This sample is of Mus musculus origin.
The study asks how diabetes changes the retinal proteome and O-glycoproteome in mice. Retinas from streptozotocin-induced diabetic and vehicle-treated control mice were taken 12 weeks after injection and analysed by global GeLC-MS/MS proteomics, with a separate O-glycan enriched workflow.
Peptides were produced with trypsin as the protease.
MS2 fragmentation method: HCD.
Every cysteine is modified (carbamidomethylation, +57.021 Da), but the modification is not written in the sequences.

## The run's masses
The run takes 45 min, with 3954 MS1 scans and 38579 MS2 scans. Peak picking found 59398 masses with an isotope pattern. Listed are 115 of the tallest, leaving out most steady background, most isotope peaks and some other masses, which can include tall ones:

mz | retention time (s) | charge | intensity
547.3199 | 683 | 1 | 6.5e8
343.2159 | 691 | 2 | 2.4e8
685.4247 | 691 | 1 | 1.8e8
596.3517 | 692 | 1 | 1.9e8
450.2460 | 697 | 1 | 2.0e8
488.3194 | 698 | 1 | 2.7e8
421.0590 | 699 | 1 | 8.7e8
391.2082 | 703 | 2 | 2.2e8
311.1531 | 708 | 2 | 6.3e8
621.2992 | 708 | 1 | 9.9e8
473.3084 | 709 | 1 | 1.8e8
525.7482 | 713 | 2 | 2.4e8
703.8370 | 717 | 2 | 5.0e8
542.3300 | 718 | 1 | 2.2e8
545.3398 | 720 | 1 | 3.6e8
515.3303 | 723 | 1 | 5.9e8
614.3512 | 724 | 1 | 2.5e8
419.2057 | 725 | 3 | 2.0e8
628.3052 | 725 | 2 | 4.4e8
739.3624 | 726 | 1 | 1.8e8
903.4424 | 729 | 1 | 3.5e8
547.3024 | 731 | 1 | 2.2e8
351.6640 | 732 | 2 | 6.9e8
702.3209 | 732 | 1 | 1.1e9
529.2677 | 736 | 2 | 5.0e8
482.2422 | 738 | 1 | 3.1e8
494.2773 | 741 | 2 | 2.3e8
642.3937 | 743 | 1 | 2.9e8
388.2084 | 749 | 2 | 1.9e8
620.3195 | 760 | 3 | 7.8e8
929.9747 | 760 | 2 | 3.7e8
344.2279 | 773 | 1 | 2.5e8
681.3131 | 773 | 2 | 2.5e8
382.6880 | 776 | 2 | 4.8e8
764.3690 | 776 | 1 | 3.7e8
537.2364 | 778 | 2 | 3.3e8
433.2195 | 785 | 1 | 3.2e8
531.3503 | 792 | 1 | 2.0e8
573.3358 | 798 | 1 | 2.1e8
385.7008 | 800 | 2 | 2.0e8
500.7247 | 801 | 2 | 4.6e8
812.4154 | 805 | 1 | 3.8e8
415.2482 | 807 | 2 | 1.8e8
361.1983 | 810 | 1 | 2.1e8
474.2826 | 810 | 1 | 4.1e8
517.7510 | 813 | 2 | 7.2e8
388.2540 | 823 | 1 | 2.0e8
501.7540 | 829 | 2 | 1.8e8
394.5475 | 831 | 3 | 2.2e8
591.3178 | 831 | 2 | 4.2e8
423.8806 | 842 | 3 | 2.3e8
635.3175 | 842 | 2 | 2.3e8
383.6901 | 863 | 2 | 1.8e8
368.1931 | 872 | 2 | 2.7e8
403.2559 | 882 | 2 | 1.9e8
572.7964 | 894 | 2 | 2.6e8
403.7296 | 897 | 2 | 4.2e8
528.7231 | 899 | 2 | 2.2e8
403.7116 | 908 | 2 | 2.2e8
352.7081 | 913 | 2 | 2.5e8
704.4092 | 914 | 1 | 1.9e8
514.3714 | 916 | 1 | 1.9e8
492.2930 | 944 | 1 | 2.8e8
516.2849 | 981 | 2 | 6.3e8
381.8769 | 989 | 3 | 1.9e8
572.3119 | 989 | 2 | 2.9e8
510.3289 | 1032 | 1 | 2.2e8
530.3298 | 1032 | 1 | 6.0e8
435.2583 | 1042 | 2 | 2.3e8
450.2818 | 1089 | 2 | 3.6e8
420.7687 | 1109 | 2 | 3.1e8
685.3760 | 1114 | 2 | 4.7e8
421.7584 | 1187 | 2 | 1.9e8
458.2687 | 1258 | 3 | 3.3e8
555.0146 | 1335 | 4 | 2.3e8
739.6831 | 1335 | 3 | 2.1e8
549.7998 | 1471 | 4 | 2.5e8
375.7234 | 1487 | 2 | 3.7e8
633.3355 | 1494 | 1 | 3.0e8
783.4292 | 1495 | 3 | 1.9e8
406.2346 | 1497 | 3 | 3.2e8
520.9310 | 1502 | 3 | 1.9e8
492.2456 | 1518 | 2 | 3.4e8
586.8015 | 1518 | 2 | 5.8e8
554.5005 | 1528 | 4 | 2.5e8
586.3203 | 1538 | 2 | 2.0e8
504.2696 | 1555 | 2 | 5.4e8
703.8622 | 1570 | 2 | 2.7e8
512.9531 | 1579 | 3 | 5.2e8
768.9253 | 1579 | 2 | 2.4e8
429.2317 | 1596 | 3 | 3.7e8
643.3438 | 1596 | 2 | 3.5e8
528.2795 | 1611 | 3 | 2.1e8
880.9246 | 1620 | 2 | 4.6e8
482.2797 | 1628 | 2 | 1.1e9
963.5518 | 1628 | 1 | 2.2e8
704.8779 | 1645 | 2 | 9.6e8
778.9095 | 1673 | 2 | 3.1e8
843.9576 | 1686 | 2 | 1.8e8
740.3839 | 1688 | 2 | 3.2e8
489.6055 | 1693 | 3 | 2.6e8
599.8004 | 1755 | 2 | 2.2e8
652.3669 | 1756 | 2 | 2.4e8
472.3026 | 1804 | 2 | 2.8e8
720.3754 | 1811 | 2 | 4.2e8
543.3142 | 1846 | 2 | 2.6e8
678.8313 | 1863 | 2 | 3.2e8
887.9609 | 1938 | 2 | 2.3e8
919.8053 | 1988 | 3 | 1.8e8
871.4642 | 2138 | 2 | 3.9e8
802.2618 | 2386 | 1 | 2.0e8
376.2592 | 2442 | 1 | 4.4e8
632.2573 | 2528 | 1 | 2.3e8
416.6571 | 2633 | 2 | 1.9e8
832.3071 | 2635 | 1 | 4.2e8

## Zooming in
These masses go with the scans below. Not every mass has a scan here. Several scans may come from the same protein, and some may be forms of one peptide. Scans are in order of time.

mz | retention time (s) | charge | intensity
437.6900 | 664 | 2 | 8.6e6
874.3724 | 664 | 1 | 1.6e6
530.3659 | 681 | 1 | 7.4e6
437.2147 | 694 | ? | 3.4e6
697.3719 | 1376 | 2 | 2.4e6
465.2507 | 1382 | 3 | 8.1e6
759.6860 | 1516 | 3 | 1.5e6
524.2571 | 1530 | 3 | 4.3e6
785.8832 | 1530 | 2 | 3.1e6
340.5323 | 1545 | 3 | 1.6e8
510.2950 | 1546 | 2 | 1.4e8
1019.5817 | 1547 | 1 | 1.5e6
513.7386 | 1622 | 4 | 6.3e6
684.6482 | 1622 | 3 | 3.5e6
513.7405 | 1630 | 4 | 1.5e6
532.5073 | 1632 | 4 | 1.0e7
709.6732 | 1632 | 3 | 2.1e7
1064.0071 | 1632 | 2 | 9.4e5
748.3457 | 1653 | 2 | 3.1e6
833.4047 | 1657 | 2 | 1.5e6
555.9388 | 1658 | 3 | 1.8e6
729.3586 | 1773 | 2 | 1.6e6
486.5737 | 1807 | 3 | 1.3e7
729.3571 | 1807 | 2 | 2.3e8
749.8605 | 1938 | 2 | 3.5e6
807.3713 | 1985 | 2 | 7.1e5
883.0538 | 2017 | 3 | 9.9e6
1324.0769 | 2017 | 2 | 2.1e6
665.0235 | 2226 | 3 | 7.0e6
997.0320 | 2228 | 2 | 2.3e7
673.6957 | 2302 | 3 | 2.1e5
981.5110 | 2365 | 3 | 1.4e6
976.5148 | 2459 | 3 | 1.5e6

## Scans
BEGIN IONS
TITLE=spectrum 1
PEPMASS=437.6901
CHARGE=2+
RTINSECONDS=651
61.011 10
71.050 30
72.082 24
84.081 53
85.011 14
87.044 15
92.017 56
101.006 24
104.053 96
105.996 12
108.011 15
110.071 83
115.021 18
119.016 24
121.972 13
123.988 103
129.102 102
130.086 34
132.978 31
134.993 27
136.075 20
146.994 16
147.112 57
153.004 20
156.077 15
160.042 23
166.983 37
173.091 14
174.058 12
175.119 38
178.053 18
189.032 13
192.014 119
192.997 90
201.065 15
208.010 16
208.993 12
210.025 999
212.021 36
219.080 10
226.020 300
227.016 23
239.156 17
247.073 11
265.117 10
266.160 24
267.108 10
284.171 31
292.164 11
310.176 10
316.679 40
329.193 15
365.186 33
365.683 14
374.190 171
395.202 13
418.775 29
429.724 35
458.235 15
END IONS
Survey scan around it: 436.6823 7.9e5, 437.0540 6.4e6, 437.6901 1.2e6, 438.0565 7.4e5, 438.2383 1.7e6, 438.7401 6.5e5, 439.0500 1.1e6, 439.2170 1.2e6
Peaks accounted for:
147.11,y1+
284.17,y2+
247.07,b2+
129.10,y1-H2O+
130.09,y1-NH3+
266.16,y2-H2O+
395.20,y3-H2O+
219.08,a2+
84.08,K-NH3 immonium
104.05,M immonium
110.07,H immonium
Peptide candidates:
1) MDSQEHK | 0.90

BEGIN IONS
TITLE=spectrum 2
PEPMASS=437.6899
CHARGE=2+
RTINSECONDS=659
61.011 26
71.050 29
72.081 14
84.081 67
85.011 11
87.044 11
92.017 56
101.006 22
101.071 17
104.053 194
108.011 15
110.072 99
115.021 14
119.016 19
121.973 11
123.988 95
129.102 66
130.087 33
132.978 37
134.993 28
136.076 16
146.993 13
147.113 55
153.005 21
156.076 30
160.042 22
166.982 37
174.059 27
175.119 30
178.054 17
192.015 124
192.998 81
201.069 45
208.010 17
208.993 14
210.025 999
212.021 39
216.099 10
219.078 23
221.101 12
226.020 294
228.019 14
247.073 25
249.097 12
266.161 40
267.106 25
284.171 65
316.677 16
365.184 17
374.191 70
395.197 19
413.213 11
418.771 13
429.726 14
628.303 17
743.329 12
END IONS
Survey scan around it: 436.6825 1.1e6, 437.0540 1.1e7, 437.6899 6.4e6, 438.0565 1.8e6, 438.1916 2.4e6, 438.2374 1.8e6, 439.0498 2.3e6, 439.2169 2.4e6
The same precursor as scan 1 and at about the same time. The peaks in common include scan 1's b2+, y1+ and y2+.
Peaks accounted for:
147.11,y1+
284.17,y2+
413.21,y3+
628.30,y5+
743.33,y6+
247.07,b2+
129.10,y1-H2O+
130.09,y1-NH3+
266.16,y2-H2O+
219.08,a2+
84.08,K-NH3 immonium
101.07,Q immonium
104.05,M immonium
110.07,H immonium
Peptide candidates:
1) MDSQEHK | 0.98

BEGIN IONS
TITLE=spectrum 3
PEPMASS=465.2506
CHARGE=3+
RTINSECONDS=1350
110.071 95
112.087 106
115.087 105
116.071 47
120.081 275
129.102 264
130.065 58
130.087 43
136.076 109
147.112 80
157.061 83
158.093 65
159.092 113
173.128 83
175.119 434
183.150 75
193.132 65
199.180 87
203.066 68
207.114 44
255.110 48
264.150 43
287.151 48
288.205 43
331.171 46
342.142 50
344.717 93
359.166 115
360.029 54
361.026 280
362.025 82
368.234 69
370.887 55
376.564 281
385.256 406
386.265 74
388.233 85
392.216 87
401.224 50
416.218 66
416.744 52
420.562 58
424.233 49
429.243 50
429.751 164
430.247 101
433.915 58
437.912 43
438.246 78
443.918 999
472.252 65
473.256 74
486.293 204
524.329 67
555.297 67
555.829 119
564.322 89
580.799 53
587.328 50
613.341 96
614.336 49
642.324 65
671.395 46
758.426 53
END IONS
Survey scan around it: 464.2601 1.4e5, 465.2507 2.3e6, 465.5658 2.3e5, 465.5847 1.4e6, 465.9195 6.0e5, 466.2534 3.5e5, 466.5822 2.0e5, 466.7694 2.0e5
Peaks accounted for:
175.12,y1+
288.21,y2+
385.26,y3+
193.13,y3++
344.72,y5++
388.23,y6++
203.07,b2+
359.17,b3+
472.25,b4+
158.09,y1-NH3+
368.23,y3-NH3+
524.33,y4-NH3+
671.40,y5-NH3+
758.43,y6-NH3+
587.33,y9-H2O++
342.14,b3-NH3+
642.32,b6-CH4SO+
331.17,a3+
443.92,prec-CH4SO+++
112.09,R-NH3 immonium
120.08,F immonium
Peptide candidates:
1) SDRLM[Oxidation]SFRPIR | 0.99

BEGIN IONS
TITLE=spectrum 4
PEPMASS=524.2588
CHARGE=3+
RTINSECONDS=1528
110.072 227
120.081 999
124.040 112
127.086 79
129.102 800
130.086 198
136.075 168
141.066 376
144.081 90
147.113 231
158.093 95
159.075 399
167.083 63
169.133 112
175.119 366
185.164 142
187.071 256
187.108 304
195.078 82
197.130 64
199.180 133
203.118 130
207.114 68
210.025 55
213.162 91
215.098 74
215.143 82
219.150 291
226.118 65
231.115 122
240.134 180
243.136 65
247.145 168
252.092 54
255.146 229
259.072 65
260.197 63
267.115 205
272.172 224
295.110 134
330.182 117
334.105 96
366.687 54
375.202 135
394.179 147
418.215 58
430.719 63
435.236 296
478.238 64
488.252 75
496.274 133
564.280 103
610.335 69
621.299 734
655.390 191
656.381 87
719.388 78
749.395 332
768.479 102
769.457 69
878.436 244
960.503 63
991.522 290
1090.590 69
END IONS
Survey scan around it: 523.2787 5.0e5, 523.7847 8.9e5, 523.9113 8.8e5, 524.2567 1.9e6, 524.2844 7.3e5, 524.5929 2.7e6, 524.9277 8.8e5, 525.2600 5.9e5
Peaks accounted for:
175.12,y1+
272.17,y2+
435.24,y3+
564.28,y4+
621.30,y5+
749.40,y6+
375.20,y6++
878.44,y7+
991.52,y8+
1090.59,y9+
187.07,b2+
334.11,b3+
158.09,y1-NH3+
255.15,y2-NH3+
366.69,y6-NH3++
430.72,y7-H2O++
159.08,a2+
185.16,internal-VL-CO
213.16,internal-VL
219.15,internal-FV-CO
243.14,internal-LE
247.15,internal-FV
267.12,internal-M[Oxidation]F-CO
295.11,internal-M[Oxidation]F
394.18,internal-M[Oxidation]FV
120.08,F immonium
136.08,Y immonium
Peptide candidates:
1) GEM[Oxidation]FVLEKGEYPR | 0.99

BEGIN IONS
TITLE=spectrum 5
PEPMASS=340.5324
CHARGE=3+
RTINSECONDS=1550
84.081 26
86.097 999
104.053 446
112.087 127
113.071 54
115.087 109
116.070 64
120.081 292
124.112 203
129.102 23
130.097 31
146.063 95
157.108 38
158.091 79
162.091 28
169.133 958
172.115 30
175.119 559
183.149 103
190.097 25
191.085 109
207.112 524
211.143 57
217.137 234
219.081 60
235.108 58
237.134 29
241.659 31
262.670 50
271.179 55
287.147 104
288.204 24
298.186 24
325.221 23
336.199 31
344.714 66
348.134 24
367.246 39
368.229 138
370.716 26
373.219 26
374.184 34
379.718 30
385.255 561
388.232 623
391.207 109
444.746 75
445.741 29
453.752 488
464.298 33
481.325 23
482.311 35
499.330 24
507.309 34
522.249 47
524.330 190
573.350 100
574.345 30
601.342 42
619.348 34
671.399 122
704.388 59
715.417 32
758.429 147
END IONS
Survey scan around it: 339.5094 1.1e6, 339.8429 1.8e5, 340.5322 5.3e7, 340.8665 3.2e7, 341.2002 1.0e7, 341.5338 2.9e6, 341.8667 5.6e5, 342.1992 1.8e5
Against scan 3, this peptide measures about 374.15 Da lighter. The peaks in common include scan 3's y1+, y2+, y3+, y5++ and y6++.
Peaks accounted for:
175.12,y1+
288.20,y2+
385.26,y3+
271.18,y4++
344.71,y5++
388.23,y6++
453.75,y7++
157.11,y1-H2O+
158.09,y1-NH3+
367.25,y3-H2O+
368.23,y3-NH3+
524.33,y4-NH3+
262.67,y4-NH3++
671.40,y5-NH3+
336.20,y5-NH3++
758.43,y6-NH3+
379.72,y6-NH3++
444.75,y7-H2O++
217.14,a2+
183.15,internal-PI-CO
191.09,internal-MS-CO
207.11,internal-SF-CO
211.14,internal-PI
219.08,internal-MS
235.11,internal-SF
391.21,internal-SFR
522.25,internal-MSFR
86.10,L/I immonium
104.05,M immonium
112.09,R-NH3 immonium
120.08,F immonium
Peptide candidates:
1) LMSFRPIR | 0.99

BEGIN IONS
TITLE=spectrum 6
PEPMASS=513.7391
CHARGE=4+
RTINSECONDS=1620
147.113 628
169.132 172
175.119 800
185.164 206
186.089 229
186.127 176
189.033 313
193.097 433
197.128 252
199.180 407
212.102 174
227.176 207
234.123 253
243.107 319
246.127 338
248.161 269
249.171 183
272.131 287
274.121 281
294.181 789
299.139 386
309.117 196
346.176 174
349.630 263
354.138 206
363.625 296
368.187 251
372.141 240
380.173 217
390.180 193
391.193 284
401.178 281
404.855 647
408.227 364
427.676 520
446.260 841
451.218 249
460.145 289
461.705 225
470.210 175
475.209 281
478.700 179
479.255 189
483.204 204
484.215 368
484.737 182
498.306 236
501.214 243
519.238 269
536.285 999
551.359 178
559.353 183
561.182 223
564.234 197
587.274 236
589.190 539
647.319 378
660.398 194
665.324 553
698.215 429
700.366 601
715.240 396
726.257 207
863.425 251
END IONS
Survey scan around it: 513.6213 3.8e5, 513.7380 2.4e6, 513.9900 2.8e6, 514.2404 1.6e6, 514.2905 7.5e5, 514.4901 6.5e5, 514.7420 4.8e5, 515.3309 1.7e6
Peaks accounted for:
147.11,y1+
294.18,y2+
408.23,y3+
479.26,y4+
536.29,y5+
665.32,y6+
460.15,b4+
589.19,b5+
726.26,b6+
363.63,b6++
427.68,b7++
484.22,b8++
564.23,b9++
391.19,y3-NH3+
647.32,y6-H2O+
475.21,b8-H2O++
243.11,internal-GAN
Peptide candidates:
1) M[Oxidation]D[Dehydrated]SQEHKICLFEGANFK | 0.45
2) M[Oxidation]DSQE[Dehydrated]HKICLFEGANFK | 0.25
3) M[Oxidation]DS[Dehydrated]QEHKICLFEGANFK | 0.15
Positional isomers that this scan does not fully resolve.

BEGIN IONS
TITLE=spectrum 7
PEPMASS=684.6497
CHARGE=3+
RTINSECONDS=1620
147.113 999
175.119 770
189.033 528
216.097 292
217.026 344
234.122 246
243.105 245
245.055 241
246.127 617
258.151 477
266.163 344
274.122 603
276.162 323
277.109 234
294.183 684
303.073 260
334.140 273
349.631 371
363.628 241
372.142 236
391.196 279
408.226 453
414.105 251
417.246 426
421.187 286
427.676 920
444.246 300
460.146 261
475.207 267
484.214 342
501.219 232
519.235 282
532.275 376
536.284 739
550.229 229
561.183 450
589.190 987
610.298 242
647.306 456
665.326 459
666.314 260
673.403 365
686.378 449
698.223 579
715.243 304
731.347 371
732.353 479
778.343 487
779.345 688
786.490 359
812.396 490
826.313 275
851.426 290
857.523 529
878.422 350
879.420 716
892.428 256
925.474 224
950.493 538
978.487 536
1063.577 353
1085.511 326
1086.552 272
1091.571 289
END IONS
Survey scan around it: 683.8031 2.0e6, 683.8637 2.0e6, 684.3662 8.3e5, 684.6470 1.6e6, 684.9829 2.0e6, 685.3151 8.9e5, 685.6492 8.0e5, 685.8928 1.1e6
Peaks accounted for:
147.11,y1+
294.18,y2+
408.23,y3+
536.28,y5+
665.33,y6+
812.40,y7+
925.47,y8+
1085.51,y9+
245.06,b2+
460.15,b4+
589.19,b5+
363.63,b6++
427.68,b7++
484.21,b8++
391.20,y3-NH3+
647.31,y6-H2O+
475.21,b8-H2O++
778.34,b13-H2O++
334.14,internal-FEG
421.19,internal-CLF
550.23,internal-CLFE
Peptide candidates:
1) M[Oxidation]D[Dehydrated]SQEHKICLFEGANFK | 0.75
2) M[Oxidation]DSQE[Dehydrated]HKICLFEGANFK | 0.10
3) M[Oxidation]DS[Dehydrated]QEHKICLFEGANFK | 0.05
Positional isomers that this scan does not fully resolve.

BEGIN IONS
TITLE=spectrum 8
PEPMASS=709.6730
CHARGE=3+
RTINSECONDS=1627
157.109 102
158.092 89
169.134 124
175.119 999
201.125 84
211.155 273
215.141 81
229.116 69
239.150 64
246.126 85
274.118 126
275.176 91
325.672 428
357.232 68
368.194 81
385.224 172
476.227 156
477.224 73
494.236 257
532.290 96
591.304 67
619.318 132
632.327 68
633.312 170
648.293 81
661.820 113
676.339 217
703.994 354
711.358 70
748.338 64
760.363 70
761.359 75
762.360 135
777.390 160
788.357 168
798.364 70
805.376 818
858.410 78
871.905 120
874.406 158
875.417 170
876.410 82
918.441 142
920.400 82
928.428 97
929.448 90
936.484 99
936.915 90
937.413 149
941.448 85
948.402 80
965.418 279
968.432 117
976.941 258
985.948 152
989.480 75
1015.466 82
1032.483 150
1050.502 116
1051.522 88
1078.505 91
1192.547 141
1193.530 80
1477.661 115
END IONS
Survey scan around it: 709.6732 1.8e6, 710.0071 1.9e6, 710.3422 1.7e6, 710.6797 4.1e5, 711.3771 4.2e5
Peaks accounted for:
175.12,y1+
494.24,y4+
325.67,y5++
661.82,y11++
798.36,y14++
871.91,y15++
985.95,y17++
385.22,b3+
532.29,b4+
619.32,b5+
676.34,b6+
805.38,b7+
965.42,b8+
1078.51,b9+
1192.55,b10+
1477.66,b13+
976.94,b17++
157.11,y1-H2O+
158.09,y1-NH3+
476.23,y4-H2O+
632.33,y5-H2O+
633.31,y5-NH3+
748.34,y6-NH3+
918.44,y8-NH3+
1032.48,y9-NH3+
239.15,b2-NH3+
368.19,b3-NH3+
788.36,b7-NH3+
948.40,b8-NH3+
968.43,b17-NH3++
777.39,a7+
1050.50,a9+
703.99,prec-NH3+++
201.13,internal-VE-CO
229.12,internal-VE
Peptide candidates:
1) RVEFSGECLNLGDRGFDR | 0.99

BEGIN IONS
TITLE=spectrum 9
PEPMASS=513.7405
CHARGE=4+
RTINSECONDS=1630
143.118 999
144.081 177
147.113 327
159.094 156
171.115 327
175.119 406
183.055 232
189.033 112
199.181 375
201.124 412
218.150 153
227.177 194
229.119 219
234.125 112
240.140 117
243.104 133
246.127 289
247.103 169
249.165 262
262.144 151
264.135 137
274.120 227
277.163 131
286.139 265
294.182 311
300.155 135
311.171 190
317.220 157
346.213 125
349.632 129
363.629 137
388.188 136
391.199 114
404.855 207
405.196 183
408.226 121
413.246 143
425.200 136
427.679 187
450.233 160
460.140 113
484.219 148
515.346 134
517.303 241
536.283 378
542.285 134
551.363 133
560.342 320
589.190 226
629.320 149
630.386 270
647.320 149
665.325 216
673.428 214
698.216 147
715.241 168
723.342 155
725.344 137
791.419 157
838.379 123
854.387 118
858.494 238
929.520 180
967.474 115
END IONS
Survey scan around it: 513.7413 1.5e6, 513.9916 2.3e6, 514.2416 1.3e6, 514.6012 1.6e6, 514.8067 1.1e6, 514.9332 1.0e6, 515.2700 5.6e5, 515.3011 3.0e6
Peaks accounted for:
147.11,y1+
294.18,y2+
408.23,y3+
536.28,y5+
665.33,y6+
589.19,b5+
363.63,b6++
427.68,b7++
484.22,b8++
391.20,y3-NH3+
647.32,y6-H2O+
Peptide candidates:
1) M[Oxidation]D[Dehydrated]SQEHKICLFEGANFK | 0.45
2) M[Oxidation]DSQE[Dehydrated]HKICLFEGANFK | 0.25
3) M[Oxidation]DS[Dehydrated]QEHKICLFEGANFK | 0.15
4) none of these | 0.15
Positional isomers that this scan does not fully resolve.

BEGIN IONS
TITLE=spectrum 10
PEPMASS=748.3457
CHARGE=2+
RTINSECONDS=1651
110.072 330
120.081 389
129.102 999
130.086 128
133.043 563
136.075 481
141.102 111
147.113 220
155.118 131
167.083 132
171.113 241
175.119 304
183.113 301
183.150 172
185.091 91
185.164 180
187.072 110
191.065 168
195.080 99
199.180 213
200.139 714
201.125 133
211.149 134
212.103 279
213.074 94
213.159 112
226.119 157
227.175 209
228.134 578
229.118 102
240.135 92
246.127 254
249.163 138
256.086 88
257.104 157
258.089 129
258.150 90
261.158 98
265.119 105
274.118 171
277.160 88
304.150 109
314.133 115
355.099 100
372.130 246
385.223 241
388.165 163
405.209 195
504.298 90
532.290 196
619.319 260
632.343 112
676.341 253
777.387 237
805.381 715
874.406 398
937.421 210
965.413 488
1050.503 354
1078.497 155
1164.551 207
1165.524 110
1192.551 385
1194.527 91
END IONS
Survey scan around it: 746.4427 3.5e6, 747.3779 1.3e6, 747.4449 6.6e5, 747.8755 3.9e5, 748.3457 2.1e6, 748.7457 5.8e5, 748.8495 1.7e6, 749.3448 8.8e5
Relative to scan 8, this peptide measures about 631.32 Da lighter. Recurring here: that scan's b3+, b4+, b5+, b6+, b7+, b8+, b9+ and b10+.
Peaks accounted for:
191.07,y2+
304.15,y3+
385.22,b3+
532.29,b4+
619.32,b5+
676.34,b6+
805.38,b7+
965.41,b8+
1078.50,b9+
1192.55,b10+
777.39,a7+
937.42,a8+
1050.50,a9+
1164.55,a10+
388.17,internal-CLN
120.08,F immonium
133.04,C(cam) immonium
Peptide candidates:
1) RVEFSGECLNLGD | 0.99

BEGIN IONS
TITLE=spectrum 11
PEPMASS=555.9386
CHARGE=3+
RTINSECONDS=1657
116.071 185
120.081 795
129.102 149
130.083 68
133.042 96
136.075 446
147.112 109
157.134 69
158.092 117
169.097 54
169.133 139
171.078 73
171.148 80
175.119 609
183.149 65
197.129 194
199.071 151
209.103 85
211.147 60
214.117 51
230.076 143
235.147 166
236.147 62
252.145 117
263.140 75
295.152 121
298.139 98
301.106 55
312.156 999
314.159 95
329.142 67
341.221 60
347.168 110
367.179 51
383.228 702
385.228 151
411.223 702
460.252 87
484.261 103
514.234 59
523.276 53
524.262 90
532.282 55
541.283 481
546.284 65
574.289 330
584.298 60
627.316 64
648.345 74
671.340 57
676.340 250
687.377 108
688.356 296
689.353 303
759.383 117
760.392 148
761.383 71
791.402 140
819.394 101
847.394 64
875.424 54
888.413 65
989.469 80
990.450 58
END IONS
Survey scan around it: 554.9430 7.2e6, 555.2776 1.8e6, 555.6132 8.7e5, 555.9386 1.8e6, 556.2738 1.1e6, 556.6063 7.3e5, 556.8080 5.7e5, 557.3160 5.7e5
Compared with scan 8, the neutral mass is about 461.20 Da lighter. Shared peaks include that scan's b4+, b6+ and y1+.
Peaks accounted for:
175.12,y1+
347.17,y3+
460.25,y4+
574.29,y5+
687.38,y6+
847.39,y7+
990.45,y8+
532.28,b4+
676.34,b6+
819.39,b7+
158.09,y1-NH3+
120.08,b2-NH3++
648.35,a6+
791.40,a7+
133.04,C(cam) immonium
Peptide candidates:
1) RVEFSGE[Methyl]CLNLGDR | 0.90

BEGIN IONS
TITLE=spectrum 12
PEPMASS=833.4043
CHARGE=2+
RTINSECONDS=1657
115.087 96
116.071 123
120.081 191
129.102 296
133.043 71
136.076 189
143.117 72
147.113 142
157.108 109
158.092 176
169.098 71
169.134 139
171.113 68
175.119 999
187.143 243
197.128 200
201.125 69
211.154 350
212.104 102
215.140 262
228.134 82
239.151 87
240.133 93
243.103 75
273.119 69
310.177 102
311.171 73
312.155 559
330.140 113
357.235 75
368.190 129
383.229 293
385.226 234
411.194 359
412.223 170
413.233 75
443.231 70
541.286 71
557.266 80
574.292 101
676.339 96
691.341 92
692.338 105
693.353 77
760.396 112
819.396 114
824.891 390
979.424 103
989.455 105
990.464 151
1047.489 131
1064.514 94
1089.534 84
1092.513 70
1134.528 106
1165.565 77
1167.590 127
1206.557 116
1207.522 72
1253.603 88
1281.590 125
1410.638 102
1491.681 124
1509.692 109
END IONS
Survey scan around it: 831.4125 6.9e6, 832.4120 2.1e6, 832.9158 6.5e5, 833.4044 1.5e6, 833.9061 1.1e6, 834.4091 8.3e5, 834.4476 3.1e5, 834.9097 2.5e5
The same neutral mass as scan 11, at another charge and at about the same time. The peaks in common include scan 11's b6+, b7+, y1+, y5+ and y8+.
Peaks accounted for:
175.12,y1+
574.29,y5+
990.46,y8+
1047.49,y9+
1134.53,y10+
1281.59,y11+
1410.64,y12+
1509.69,y13+
385.23,b3+
676.34,b6+
819.40,b7+
979.42,b8+
1092.51,b9+
1206.56,b10+
1491.68,b13+
157.11,y1-H2O+
158.09,y1-NH3+
273.12,y2-NH3+
330.14,y3-NH3+
443.23,y4-NH3+
557.27,y5-NH3+
239.15,b2-NH3+
368.19,b3-NH3+
1064.51,a9+
824.89,prec-NH3++
143.12,internal-LG-CO
171.11,internal-LG
228.13,internal-LN
120.08,F immonium
133.04,C(cam) immonium
Peptide candidates:
1) RVEFSGE[Methyl]CLNLGDR | 0.90

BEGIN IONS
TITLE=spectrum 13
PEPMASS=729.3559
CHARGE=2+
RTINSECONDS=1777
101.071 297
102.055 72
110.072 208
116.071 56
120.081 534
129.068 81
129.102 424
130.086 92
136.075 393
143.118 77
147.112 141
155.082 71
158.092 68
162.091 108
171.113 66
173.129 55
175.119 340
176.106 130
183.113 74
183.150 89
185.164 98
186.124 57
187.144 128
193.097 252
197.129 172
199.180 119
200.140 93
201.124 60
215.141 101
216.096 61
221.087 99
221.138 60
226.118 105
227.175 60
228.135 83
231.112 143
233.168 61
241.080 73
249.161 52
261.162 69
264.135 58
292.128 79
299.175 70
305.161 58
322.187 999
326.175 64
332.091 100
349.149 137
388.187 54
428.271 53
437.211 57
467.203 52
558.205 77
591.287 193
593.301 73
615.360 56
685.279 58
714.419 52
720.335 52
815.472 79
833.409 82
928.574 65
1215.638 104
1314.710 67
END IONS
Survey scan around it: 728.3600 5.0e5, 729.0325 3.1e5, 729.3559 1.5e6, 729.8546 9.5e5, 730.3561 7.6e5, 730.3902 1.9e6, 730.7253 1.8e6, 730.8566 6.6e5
Peaks accounted for:
175.12,y1+
322.19,y2+
437.21,y3+
591.29,y5+
720.34,y6+
833.41,y7+
349.15,b3+
158.09,y1-NH3+
305.16,y2-NH3+
193.10,a2+
101.07,Q immonium
102.06,E immonium
120.08,F immonium
136.08,Y immonium
Peptide candidates:
1) GYQYLLEPGDFR | 0.99

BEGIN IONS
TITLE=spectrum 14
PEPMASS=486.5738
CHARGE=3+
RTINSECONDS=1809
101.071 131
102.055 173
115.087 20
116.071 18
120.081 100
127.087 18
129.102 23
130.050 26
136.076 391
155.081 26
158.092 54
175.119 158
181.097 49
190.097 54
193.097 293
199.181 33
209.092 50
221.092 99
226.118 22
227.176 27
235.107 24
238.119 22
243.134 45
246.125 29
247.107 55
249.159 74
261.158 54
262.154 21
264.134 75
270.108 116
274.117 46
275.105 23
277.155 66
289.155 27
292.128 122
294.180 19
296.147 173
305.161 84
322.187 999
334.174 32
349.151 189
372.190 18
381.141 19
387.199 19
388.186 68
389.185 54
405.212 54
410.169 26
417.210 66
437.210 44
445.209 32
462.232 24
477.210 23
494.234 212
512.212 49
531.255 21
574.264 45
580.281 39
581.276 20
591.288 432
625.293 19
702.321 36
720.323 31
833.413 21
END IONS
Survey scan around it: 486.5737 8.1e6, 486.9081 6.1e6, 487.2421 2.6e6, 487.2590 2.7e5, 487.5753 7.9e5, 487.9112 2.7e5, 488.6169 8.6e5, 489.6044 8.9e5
Same neutral mass as scan 13, in a different charge state. Recurring here: that scan's b3+, y1+, y2+, y3+, y5+, y6+ and y7+.
Peaks accounted for:
175.12,y1+
322.19,y2+
437.21,y3+
494.23,y4+
591.29,y5+
296.15,y5++
720.32,y6+
833.41,y7+
417.21,y7++
221.09,b2+
349.15,b3+
512.21,b4+
625.29,b5+
158.09,y1-NH3+
305.16,y2-NH3+
477.21,y4-NH3+
574.26,y5-NH3+
702.32,y6-H2O+
193.10,a2+
127.09,internal-PG-CO
155.08,internal-PG
199.18,internal-LL-CO
227.18,internal-LL
243.13,internal-LE
249.16,internal-YL-CO
264.13,internal-YQ-CO
270.11,internal-PGD
277.16,internal-YL
292.13,internal-YQ
405.21,internal-QYL
101.07,Q immonium
102.06,E immonium
120.08,F immonium
136.08,Y immonium
Peptide candidates:
1) GYQYLLEPGDFR | 0.99

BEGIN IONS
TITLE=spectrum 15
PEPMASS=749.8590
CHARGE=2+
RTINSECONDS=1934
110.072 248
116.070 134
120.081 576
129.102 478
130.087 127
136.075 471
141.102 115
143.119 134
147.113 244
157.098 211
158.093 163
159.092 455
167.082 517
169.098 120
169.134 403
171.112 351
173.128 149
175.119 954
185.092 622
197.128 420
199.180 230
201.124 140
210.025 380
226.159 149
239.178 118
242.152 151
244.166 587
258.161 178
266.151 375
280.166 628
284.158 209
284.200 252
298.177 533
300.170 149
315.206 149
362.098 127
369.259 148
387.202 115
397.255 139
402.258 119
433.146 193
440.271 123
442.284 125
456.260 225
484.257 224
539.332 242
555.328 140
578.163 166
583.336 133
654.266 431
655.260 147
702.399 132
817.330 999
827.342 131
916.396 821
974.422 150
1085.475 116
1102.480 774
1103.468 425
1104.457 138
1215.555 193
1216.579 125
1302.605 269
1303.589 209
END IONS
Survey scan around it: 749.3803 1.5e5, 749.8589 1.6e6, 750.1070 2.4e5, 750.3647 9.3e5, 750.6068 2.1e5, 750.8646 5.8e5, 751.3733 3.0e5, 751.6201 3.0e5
Peaks accounted for:
175.12,y1+
654.27,y5+
817.33,y6+
916.40,y7+
1102.48,y8+
1215.56,y9+
197.13,b2+
284.16,b3+
158.09,y1-NH3+
433.15,y3-NH3+
266.15,b3-H2O+
169.13,a2+
157.10,internal-PS-CO
167.08,internal-PS-H2O
173.13,internal-SL-CO
185.09,internal-PS
201.12,internal-SL
280.17,internal-PSL-H2O
298.18,internal-PSL
300.17,internal-LW
387.20,internal-SLW
484.26,internal-PSLW
120.08,F immonium
136.08,Y immonium
159.09,W immonium
Peptide candidates:
1) VPSLWVYGFCDR | 0.99

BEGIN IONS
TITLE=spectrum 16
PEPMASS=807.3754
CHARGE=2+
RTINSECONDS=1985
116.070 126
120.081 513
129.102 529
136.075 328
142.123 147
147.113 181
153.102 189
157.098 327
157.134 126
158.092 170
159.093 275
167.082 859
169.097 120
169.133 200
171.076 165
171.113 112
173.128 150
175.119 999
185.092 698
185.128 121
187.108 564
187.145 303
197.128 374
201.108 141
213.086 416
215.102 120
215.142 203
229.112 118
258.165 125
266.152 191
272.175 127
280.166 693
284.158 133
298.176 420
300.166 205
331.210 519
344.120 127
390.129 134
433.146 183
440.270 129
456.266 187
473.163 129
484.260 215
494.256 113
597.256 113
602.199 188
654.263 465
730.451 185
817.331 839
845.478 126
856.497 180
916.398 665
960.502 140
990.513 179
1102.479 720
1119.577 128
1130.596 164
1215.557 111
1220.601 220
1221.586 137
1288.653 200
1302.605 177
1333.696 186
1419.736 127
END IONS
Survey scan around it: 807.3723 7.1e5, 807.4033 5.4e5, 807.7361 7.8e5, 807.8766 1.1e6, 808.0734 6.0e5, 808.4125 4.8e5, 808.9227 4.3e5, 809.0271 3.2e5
Against scan 15, the neutral mass is about 115.03 Da heavier. Shared peaks include scan 15's y1+, y5+, y6+, y7+, y8+ and y9+.
Peaks accounted for:
175.12,y1+
597.26,y4+
654.26,y5+
817.33,y6+
916.40,y7+
1102.48,y8+
1215.56,y9+
1302.61,y10+
215.10,b2+
960.50,b8+
158.09,y1-NH3+
433.15,y3-NH3+
494.26,b5-H2O+
187.11,a2+
284.16,a3+
280.17,internal-PSL-H2O
298.18,internal-PSL
120.08,F immonium
136.08,Y immonium
159.09,W immonium
Peptide candidates:
1) DVPSLWVYGFCDR | 0.99

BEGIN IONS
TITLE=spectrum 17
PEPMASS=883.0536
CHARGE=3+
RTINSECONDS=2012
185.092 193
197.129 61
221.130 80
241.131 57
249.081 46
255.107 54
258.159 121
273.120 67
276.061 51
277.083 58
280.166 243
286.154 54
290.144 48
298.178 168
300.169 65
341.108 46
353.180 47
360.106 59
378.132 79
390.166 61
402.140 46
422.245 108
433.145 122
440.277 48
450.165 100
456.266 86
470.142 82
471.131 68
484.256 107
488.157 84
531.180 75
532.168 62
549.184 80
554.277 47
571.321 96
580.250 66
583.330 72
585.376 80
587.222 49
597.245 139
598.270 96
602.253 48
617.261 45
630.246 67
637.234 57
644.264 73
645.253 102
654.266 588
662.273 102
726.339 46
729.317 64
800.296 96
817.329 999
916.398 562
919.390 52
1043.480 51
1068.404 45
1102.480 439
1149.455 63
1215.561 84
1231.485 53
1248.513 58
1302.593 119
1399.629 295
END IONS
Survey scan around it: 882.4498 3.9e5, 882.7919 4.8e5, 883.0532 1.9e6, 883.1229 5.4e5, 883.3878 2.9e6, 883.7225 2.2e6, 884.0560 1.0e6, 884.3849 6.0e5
Relative to scan 16, the neutral mass is about 1033.40 Da heavier. Shared peaks include scan 16's y4+, y5+, y6+, y7+, y8+, y9+ and y10+. Moved by the same mass: that scan's b2+ to 1248.51 (b11+ here).
Peaks accounted for:
290.14,y2+
597.25,y4+
654.27,y5+
817.33,y6+
916.40,y7+
1102.48,y8+
1215.56,y9+
1302.59,y10+
1399.63,y11+
273.12,b3+
662.27,b6+
919.39,b8+
1149.46,b10+
1248.51,b11+
433.15,y3-NH3+
637.23,y5-NH3+
800.30,y6-NH3+
255.11,b3-H2O+
402.14,b4-H2O+
531.18,b5-H2O+
532.17,b5-NH3+
644.26,b6-H2O+
645.25,b6-NH3+
726.34,b7-CH4SO+
1231.49,b11-NH3+
185.09,internal-PS
197.13,internal-VP
258.16,internal-WV-CO
277.08,internal-M[Oxidation]E
280.17,internal-PSL-H2O
286.15,internal-WV
298.18,internal-PSL
300.17,internal-LW
360.11,internal-EDD
378.13,internal-TM[Oxidation]E
484.26,internal-PSLW
Peptide candidates:
1) GNTM[Oxidation]EIQEDDVPSLWVYGFCDR | 0.99

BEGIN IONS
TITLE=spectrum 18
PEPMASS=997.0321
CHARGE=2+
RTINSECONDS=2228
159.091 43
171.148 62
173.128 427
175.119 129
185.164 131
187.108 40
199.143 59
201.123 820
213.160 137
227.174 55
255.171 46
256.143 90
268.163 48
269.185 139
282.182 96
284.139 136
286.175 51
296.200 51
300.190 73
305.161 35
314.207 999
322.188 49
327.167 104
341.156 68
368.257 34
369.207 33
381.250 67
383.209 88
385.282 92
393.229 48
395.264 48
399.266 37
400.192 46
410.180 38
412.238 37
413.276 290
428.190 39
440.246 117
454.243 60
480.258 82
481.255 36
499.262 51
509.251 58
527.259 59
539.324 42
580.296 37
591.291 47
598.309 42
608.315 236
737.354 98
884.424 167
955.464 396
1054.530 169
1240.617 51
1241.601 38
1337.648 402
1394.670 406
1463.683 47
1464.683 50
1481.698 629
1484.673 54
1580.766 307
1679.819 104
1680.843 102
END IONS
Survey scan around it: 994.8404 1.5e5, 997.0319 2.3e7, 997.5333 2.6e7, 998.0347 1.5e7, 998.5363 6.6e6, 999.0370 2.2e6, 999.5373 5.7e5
Peaks accounted for:
175.12,y1+
322.19,y2+
393.23,y3+
480.26,y4+
608.32,y5+
737.35,y6+
884.42,y7+
955.46,y8+
1054.53,y9+
1240.62,y10+
1337.65,y11+
1394.67,y12+
1481.70,y13+
1580.77,y14+
201.12,b2+
314.21,b3+
413.28,b4+
305.16,y2-NH3+
591.29,y5-NH3+
1464.68,y13-NH3+
296.20,b3-H2O+
395.26,b4-H2O+
173.13,a2+
385.28,a4+
171.15,internal-VV-CO
185.16,internal-IV-CO
187.11,internal-VS
199.14,internal-VV
213.16,internal-IV
227.17,internal-LI
256.14,internal-PW-CO
268.16,internal-VVS-H2O
284.14,internal-PW
286.18,internal-VVS
383.21,internal-PWV
428.19,internal-SGPW
454.24,internal-PWVA
159.09,W immonium
Peptide candidates:
1) SLIVVSGPWVAFEQSAFR | 0.99

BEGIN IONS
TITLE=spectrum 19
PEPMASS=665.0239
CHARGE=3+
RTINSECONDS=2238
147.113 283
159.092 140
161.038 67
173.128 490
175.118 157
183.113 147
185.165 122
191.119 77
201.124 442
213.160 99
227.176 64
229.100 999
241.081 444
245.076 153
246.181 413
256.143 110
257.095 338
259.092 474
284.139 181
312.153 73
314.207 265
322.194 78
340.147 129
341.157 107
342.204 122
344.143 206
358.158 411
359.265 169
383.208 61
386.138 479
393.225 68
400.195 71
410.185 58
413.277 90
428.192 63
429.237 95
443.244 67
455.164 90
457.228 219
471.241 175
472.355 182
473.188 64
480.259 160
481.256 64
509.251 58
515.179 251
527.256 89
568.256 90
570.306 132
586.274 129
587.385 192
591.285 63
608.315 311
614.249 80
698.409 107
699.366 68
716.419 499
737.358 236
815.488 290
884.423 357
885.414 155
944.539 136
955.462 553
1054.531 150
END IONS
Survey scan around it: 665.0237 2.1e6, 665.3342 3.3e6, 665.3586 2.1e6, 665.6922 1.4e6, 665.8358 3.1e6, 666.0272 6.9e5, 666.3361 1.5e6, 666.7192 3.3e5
The same neutral mass as scan 18, in a different charge state and at about the same time. The peaks in common include scan 18's y1+, y3+, y4+, y5+, y6+, y7+, y8+ and y9+.
Peaks accounted for:
175.12,y1+
393.23,y3+
480.26,y4+
608.32,y5+
737.36,y6+
884.42,y7+
955.46,y8+
1054.53,y9+
201.12,b2+
314.21,b3+
413.28,b4+
591.29,y5-NH3+
183.11,b2-H2O+
173.13,a2+
383.21,internal-PWV
428.19,internal-SGPW
159.09,W immonium
Peptide candidates:
1) SLIVVSGPWVAFEQSAFR | 0.99

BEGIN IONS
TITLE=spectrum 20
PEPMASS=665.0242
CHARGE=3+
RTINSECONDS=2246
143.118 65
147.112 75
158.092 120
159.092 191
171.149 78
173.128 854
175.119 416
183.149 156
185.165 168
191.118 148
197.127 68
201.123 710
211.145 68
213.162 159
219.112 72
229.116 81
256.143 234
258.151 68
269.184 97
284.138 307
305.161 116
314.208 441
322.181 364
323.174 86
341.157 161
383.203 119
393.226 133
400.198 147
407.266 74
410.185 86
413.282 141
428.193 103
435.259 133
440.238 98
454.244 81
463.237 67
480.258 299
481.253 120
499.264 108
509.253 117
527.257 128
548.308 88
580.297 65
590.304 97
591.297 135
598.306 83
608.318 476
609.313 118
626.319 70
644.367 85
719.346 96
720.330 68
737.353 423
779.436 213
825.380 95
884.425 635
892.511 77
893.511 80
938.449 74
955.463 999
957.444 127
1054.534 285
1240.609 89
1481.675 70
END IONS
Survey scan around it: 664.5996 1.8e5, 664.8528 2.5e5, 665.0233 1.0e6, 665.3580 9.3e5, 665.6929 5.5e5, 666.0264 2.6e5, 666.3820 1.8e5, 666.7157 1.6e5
Same precursor as scan 19 and at about the same time. Shared peaks include scan 19's y1+, y3+, y4+, y5+, y6+, y7+, y8+ and y9+.
Peaks accounted for:
175.12,y1+
393.23,y3+
480.26,y4+
608.32,y5+
737.35,y6+
884.43,y7+
955.46,y8+
1054.53,y9+
1240.61,y10+
201.12,b2+
314.21,b3+
413.28,b4+
158.09,y1-NH3+
305.16,y2-NH3+
463.24,y4-NH3+
590.30,y5-H2O+
591.30,y5-NH3+
719.35,y6-H2O+
720.33,y6-NH3+
938.45,y8-NH3+
173.13,a2+
185.17,internal-IV-CO
191.12,internal-AF-CO
213.16,internal-IV
219.11,internal-AF
256.14,internal-PW-CO
284.14,internal-PW
428.19,internal-SGPW
454.24,internal-PWVA
159.09,W immonium
Peptide candidates:
1) SLIVVSGPWVAFEQSAFR | 0.99

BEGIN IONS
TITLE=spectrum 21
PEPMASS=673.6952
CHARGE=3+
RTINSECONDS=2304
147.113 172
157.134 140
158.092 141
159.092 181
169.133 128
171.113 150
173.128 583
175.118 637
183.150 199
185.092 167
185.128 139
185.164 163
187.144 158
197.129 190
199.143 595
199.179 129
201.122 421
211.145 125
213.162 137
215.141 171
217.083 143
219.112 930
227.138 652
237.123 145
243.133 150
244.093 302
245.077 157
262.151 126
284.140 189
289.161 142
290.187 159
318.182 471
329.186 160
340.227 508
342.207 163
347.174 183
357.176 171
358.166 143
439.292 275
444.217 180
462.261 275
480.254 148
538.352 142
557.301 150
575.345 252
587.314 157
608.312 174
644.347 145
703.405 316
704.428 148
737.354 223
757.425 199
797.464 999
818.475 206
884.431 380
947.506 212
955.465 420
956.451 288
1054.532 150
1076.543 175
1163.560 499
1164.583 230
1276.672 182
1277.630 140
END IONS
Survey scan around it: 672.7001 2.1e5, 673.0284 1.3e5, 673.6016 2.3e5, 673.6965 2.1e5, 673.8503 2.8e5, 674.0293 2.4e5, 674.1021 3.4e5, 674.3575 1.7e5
Against scan 20, the neutral mass is about 26.01 Da heavier. Recurring here: scan 20's y1+, y4+, y5+, y6+, y7+, y8+ and y9+. Shifted by that mass: scan 20's b2+ to 227.14, b3+ to 340.23, b4+ to 439.29.
Peaks accounted for:
175.12,y1+
480.25,y4+
608.31,y5+
737.35,y6+
884.43,y7+
955.47,y8+
1054.53,y9+
227.14,b2+
340.23,b3+
439.29,b4+
538.35,b5+
158.09,y1-NH3+
199.14,a2+
318.18,internal-VAF
159.09,W immonium
Peptide candidates:
1) [Delta:H(2)C(2)]-SLIVVSGPWVAFEQSAFR | 0.85
2) none of these | 0.15

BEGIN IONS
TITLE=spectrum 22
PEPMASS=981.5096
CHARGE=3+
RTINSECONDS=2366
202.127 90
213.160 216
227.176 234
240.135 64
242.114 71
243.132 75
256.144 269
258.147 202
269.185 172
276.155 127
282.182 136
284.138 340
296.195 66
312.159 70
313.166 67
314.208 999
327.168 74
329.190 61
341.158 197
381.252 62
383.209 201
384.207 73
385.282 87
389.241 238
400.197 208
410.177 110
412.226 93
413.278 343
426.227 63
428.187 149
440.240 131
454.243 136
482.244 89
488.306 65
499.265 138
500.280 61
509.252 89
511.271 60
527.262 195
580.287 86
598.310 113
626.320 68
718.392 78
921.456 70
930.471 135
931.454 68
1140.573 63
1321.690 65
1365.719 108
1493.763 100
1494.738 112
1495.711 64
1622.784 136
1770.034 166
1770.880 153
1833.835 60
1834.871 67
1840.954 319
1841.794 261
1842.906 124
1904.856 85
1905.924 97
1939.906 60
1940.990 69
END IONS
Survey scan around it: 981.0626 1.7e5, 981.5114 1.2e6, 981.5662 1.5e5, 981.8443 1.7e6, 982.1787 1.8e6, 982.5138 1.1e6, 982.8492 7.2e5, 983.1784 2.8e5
Peaks accounted for:
276.16,y2+
389.24,y3+
488.31,y4+
314.21,b3+
413.28,b4+
258.15,y2-H2O+
1365.72,y12-CH4SO+
296.20,b3-H2O+
385.28,a4+
242.11,internal-SGP
341.16,internal-GPW
383.21,internal-PWV
454.24,internal-PWVA
Peptide candidates:
1) SLIVVSGPWVAFEQSAFRGEM[Oxidation]FVLEK | 0.60
2) none of these | 0.40

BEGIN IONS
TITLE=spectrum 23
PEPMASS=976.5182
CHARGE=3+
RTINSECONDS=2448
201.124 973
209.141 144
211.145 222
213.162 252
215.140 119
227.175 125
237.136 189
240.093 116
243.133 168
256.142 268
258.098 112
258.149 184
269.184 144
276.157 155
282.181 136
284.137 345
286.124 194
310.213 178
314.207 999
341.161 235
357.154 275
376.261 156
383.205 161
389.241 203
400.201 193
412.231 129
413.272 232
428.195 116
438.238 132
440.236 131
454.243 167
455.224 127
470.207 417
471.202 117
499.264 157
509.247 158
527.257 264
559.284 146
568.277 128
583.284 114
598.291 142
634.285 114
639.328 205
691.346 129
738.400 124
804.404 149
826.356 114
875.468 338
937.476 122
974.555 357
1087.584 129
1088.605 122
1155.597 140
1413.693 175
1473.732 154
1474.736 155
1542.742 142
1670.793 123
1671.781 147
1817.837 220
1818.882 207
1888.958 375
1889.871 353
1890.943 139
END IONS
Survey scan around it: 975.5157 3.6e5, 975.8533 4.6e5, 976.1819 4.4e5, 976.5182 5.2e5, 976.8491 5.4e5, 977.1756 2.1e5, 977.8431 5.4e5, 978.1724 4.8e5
Peaks accounted for:
276.16,y2+
389.24,y3+
1413.69,y12+
1670.79,y14+
1888.96,y16+
201.12,b2+
314.21,b3+
413.27,b4+
258.15,y2-H2O+
341.16,internal-GPW
383.21,internal-PWV
428.20,internal-SGPW
454.24,internal-PWVA
Peptide candidates:
1) SLIVVSGPWVAFEQSAFRGEMFVLEK at M+1 | 0.60
2) none of these | 0.40

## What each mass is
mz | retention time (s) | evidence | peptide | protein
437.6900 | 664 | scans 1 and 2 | MDSQEHK | Crybb1
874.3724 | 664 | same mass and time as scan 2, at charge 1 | MDSQEHK | Crybb1
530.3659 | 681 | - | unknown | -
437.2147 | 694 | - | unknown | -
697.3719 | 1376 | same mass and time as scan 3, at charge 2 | SDRLM[Oxidation]SFRPIR | Crybb1
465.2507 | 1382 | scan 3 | SDRLM[Oxidation]SFRPIR | Crybb1
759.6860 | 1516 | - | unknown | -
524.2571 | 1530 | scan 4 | GEM[Oxidation]FVLEKGEYPR | Crybb1
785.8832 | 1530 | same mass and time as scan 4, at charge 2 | GEM[Oxidation]FVLEKGEYPR | Crybb1
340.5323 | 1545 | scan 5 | LMSFRPIR | Crybb1
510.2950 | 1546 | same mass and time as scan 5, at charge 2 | LMSFRPIR | Crybb1
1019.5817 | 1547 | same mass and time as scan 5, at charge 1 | LMSFRPIR | Crybb1
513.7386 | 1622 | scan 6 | M[Oxidation]D[Dehydrated]SQEHKICLFEGANFK (site uncertain) | Crybb1
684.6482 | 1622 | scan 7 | M[Oxidation]D[Dehydrated]SQEHKICLFEGANFK (site uncertain) | Crybb1
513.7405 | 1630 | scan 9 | M[Oxidation]D[Dehydrated]SQEHKICLFEGANFK (site uncertain) | Crybb1
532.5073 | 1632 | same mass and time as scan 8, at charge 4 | RVEFSGECLNLGDRGFDR | Crybb1
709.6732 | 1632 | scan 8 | RVEFSGECLNLGDRGFDR | Crybb1
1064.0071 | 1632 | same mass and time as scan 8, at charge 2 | RVEFSGECLNLGDRGFDR | Crybb1
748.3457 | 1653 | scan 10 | RVEFSGECLNLGD | Crybb1
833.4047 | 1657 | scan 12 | RVEFSGE[Methyl]CLNLGDR | Crybb1
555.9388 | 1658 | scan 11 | RVEFSGE[Methyl]CLNLGDR | Crybb1
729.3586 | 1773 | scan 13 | GYQYLLEPGDFR | Crybb1
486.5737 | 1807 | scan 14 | GYQYLLEPGDFR | Crybb1
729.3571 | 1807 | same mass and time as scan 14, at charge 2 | GYQYLLEPGDFR | Crybb1
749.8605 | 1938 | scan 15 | VPSLWVYGFCDR | Crybb1
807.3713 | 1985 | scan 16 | DVPSLWVYGFCDR | Crybb1
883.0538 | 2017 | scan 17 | GNTM[Oxidation]EIQEDDVPSLWVYGFCDR | Crybb1
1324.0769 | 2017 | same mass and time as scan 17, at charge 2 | GNTM[Oxidation]EIQEDDVPSLWVYGFCDR | Crybb1
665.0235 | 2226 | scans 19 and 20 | SLIVVSGPWVAFEQSAFR | Crybb1
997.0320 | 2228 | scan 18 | SLIVVSGPWVAFEQSAFR | Crybb1
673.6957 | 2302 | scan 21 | [Delta:H(2)C(2)]-SLIVVSGPWVAFEQSAFR | Crybb1
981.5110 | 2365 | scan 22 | SLIVVSGPWVAFEQSAFRGEM[Oxidation]FVLEK (uncertain) | Crybb1, if the peptide is right
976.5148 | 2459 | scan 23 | SLIVVSGPWVAFEQSAFRGEMFVLEK at M+1 (uncertain) | Crybb1, if the peptide is right

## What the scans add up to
- Scans 1, 2, 3, 4, 5, 6, 7, 8, 9, 10, 11, 12, 13, 14, 15, 16, 17, 18, 19, 20 and 21: 13 peptides of Beta-crystallin B1 (Crybb1, Q9WVJ5). These scans cover residues 71-88, 91-121, 131-180 and 201-212 of its 250 residues. Scans 22 and 23 may belong here too.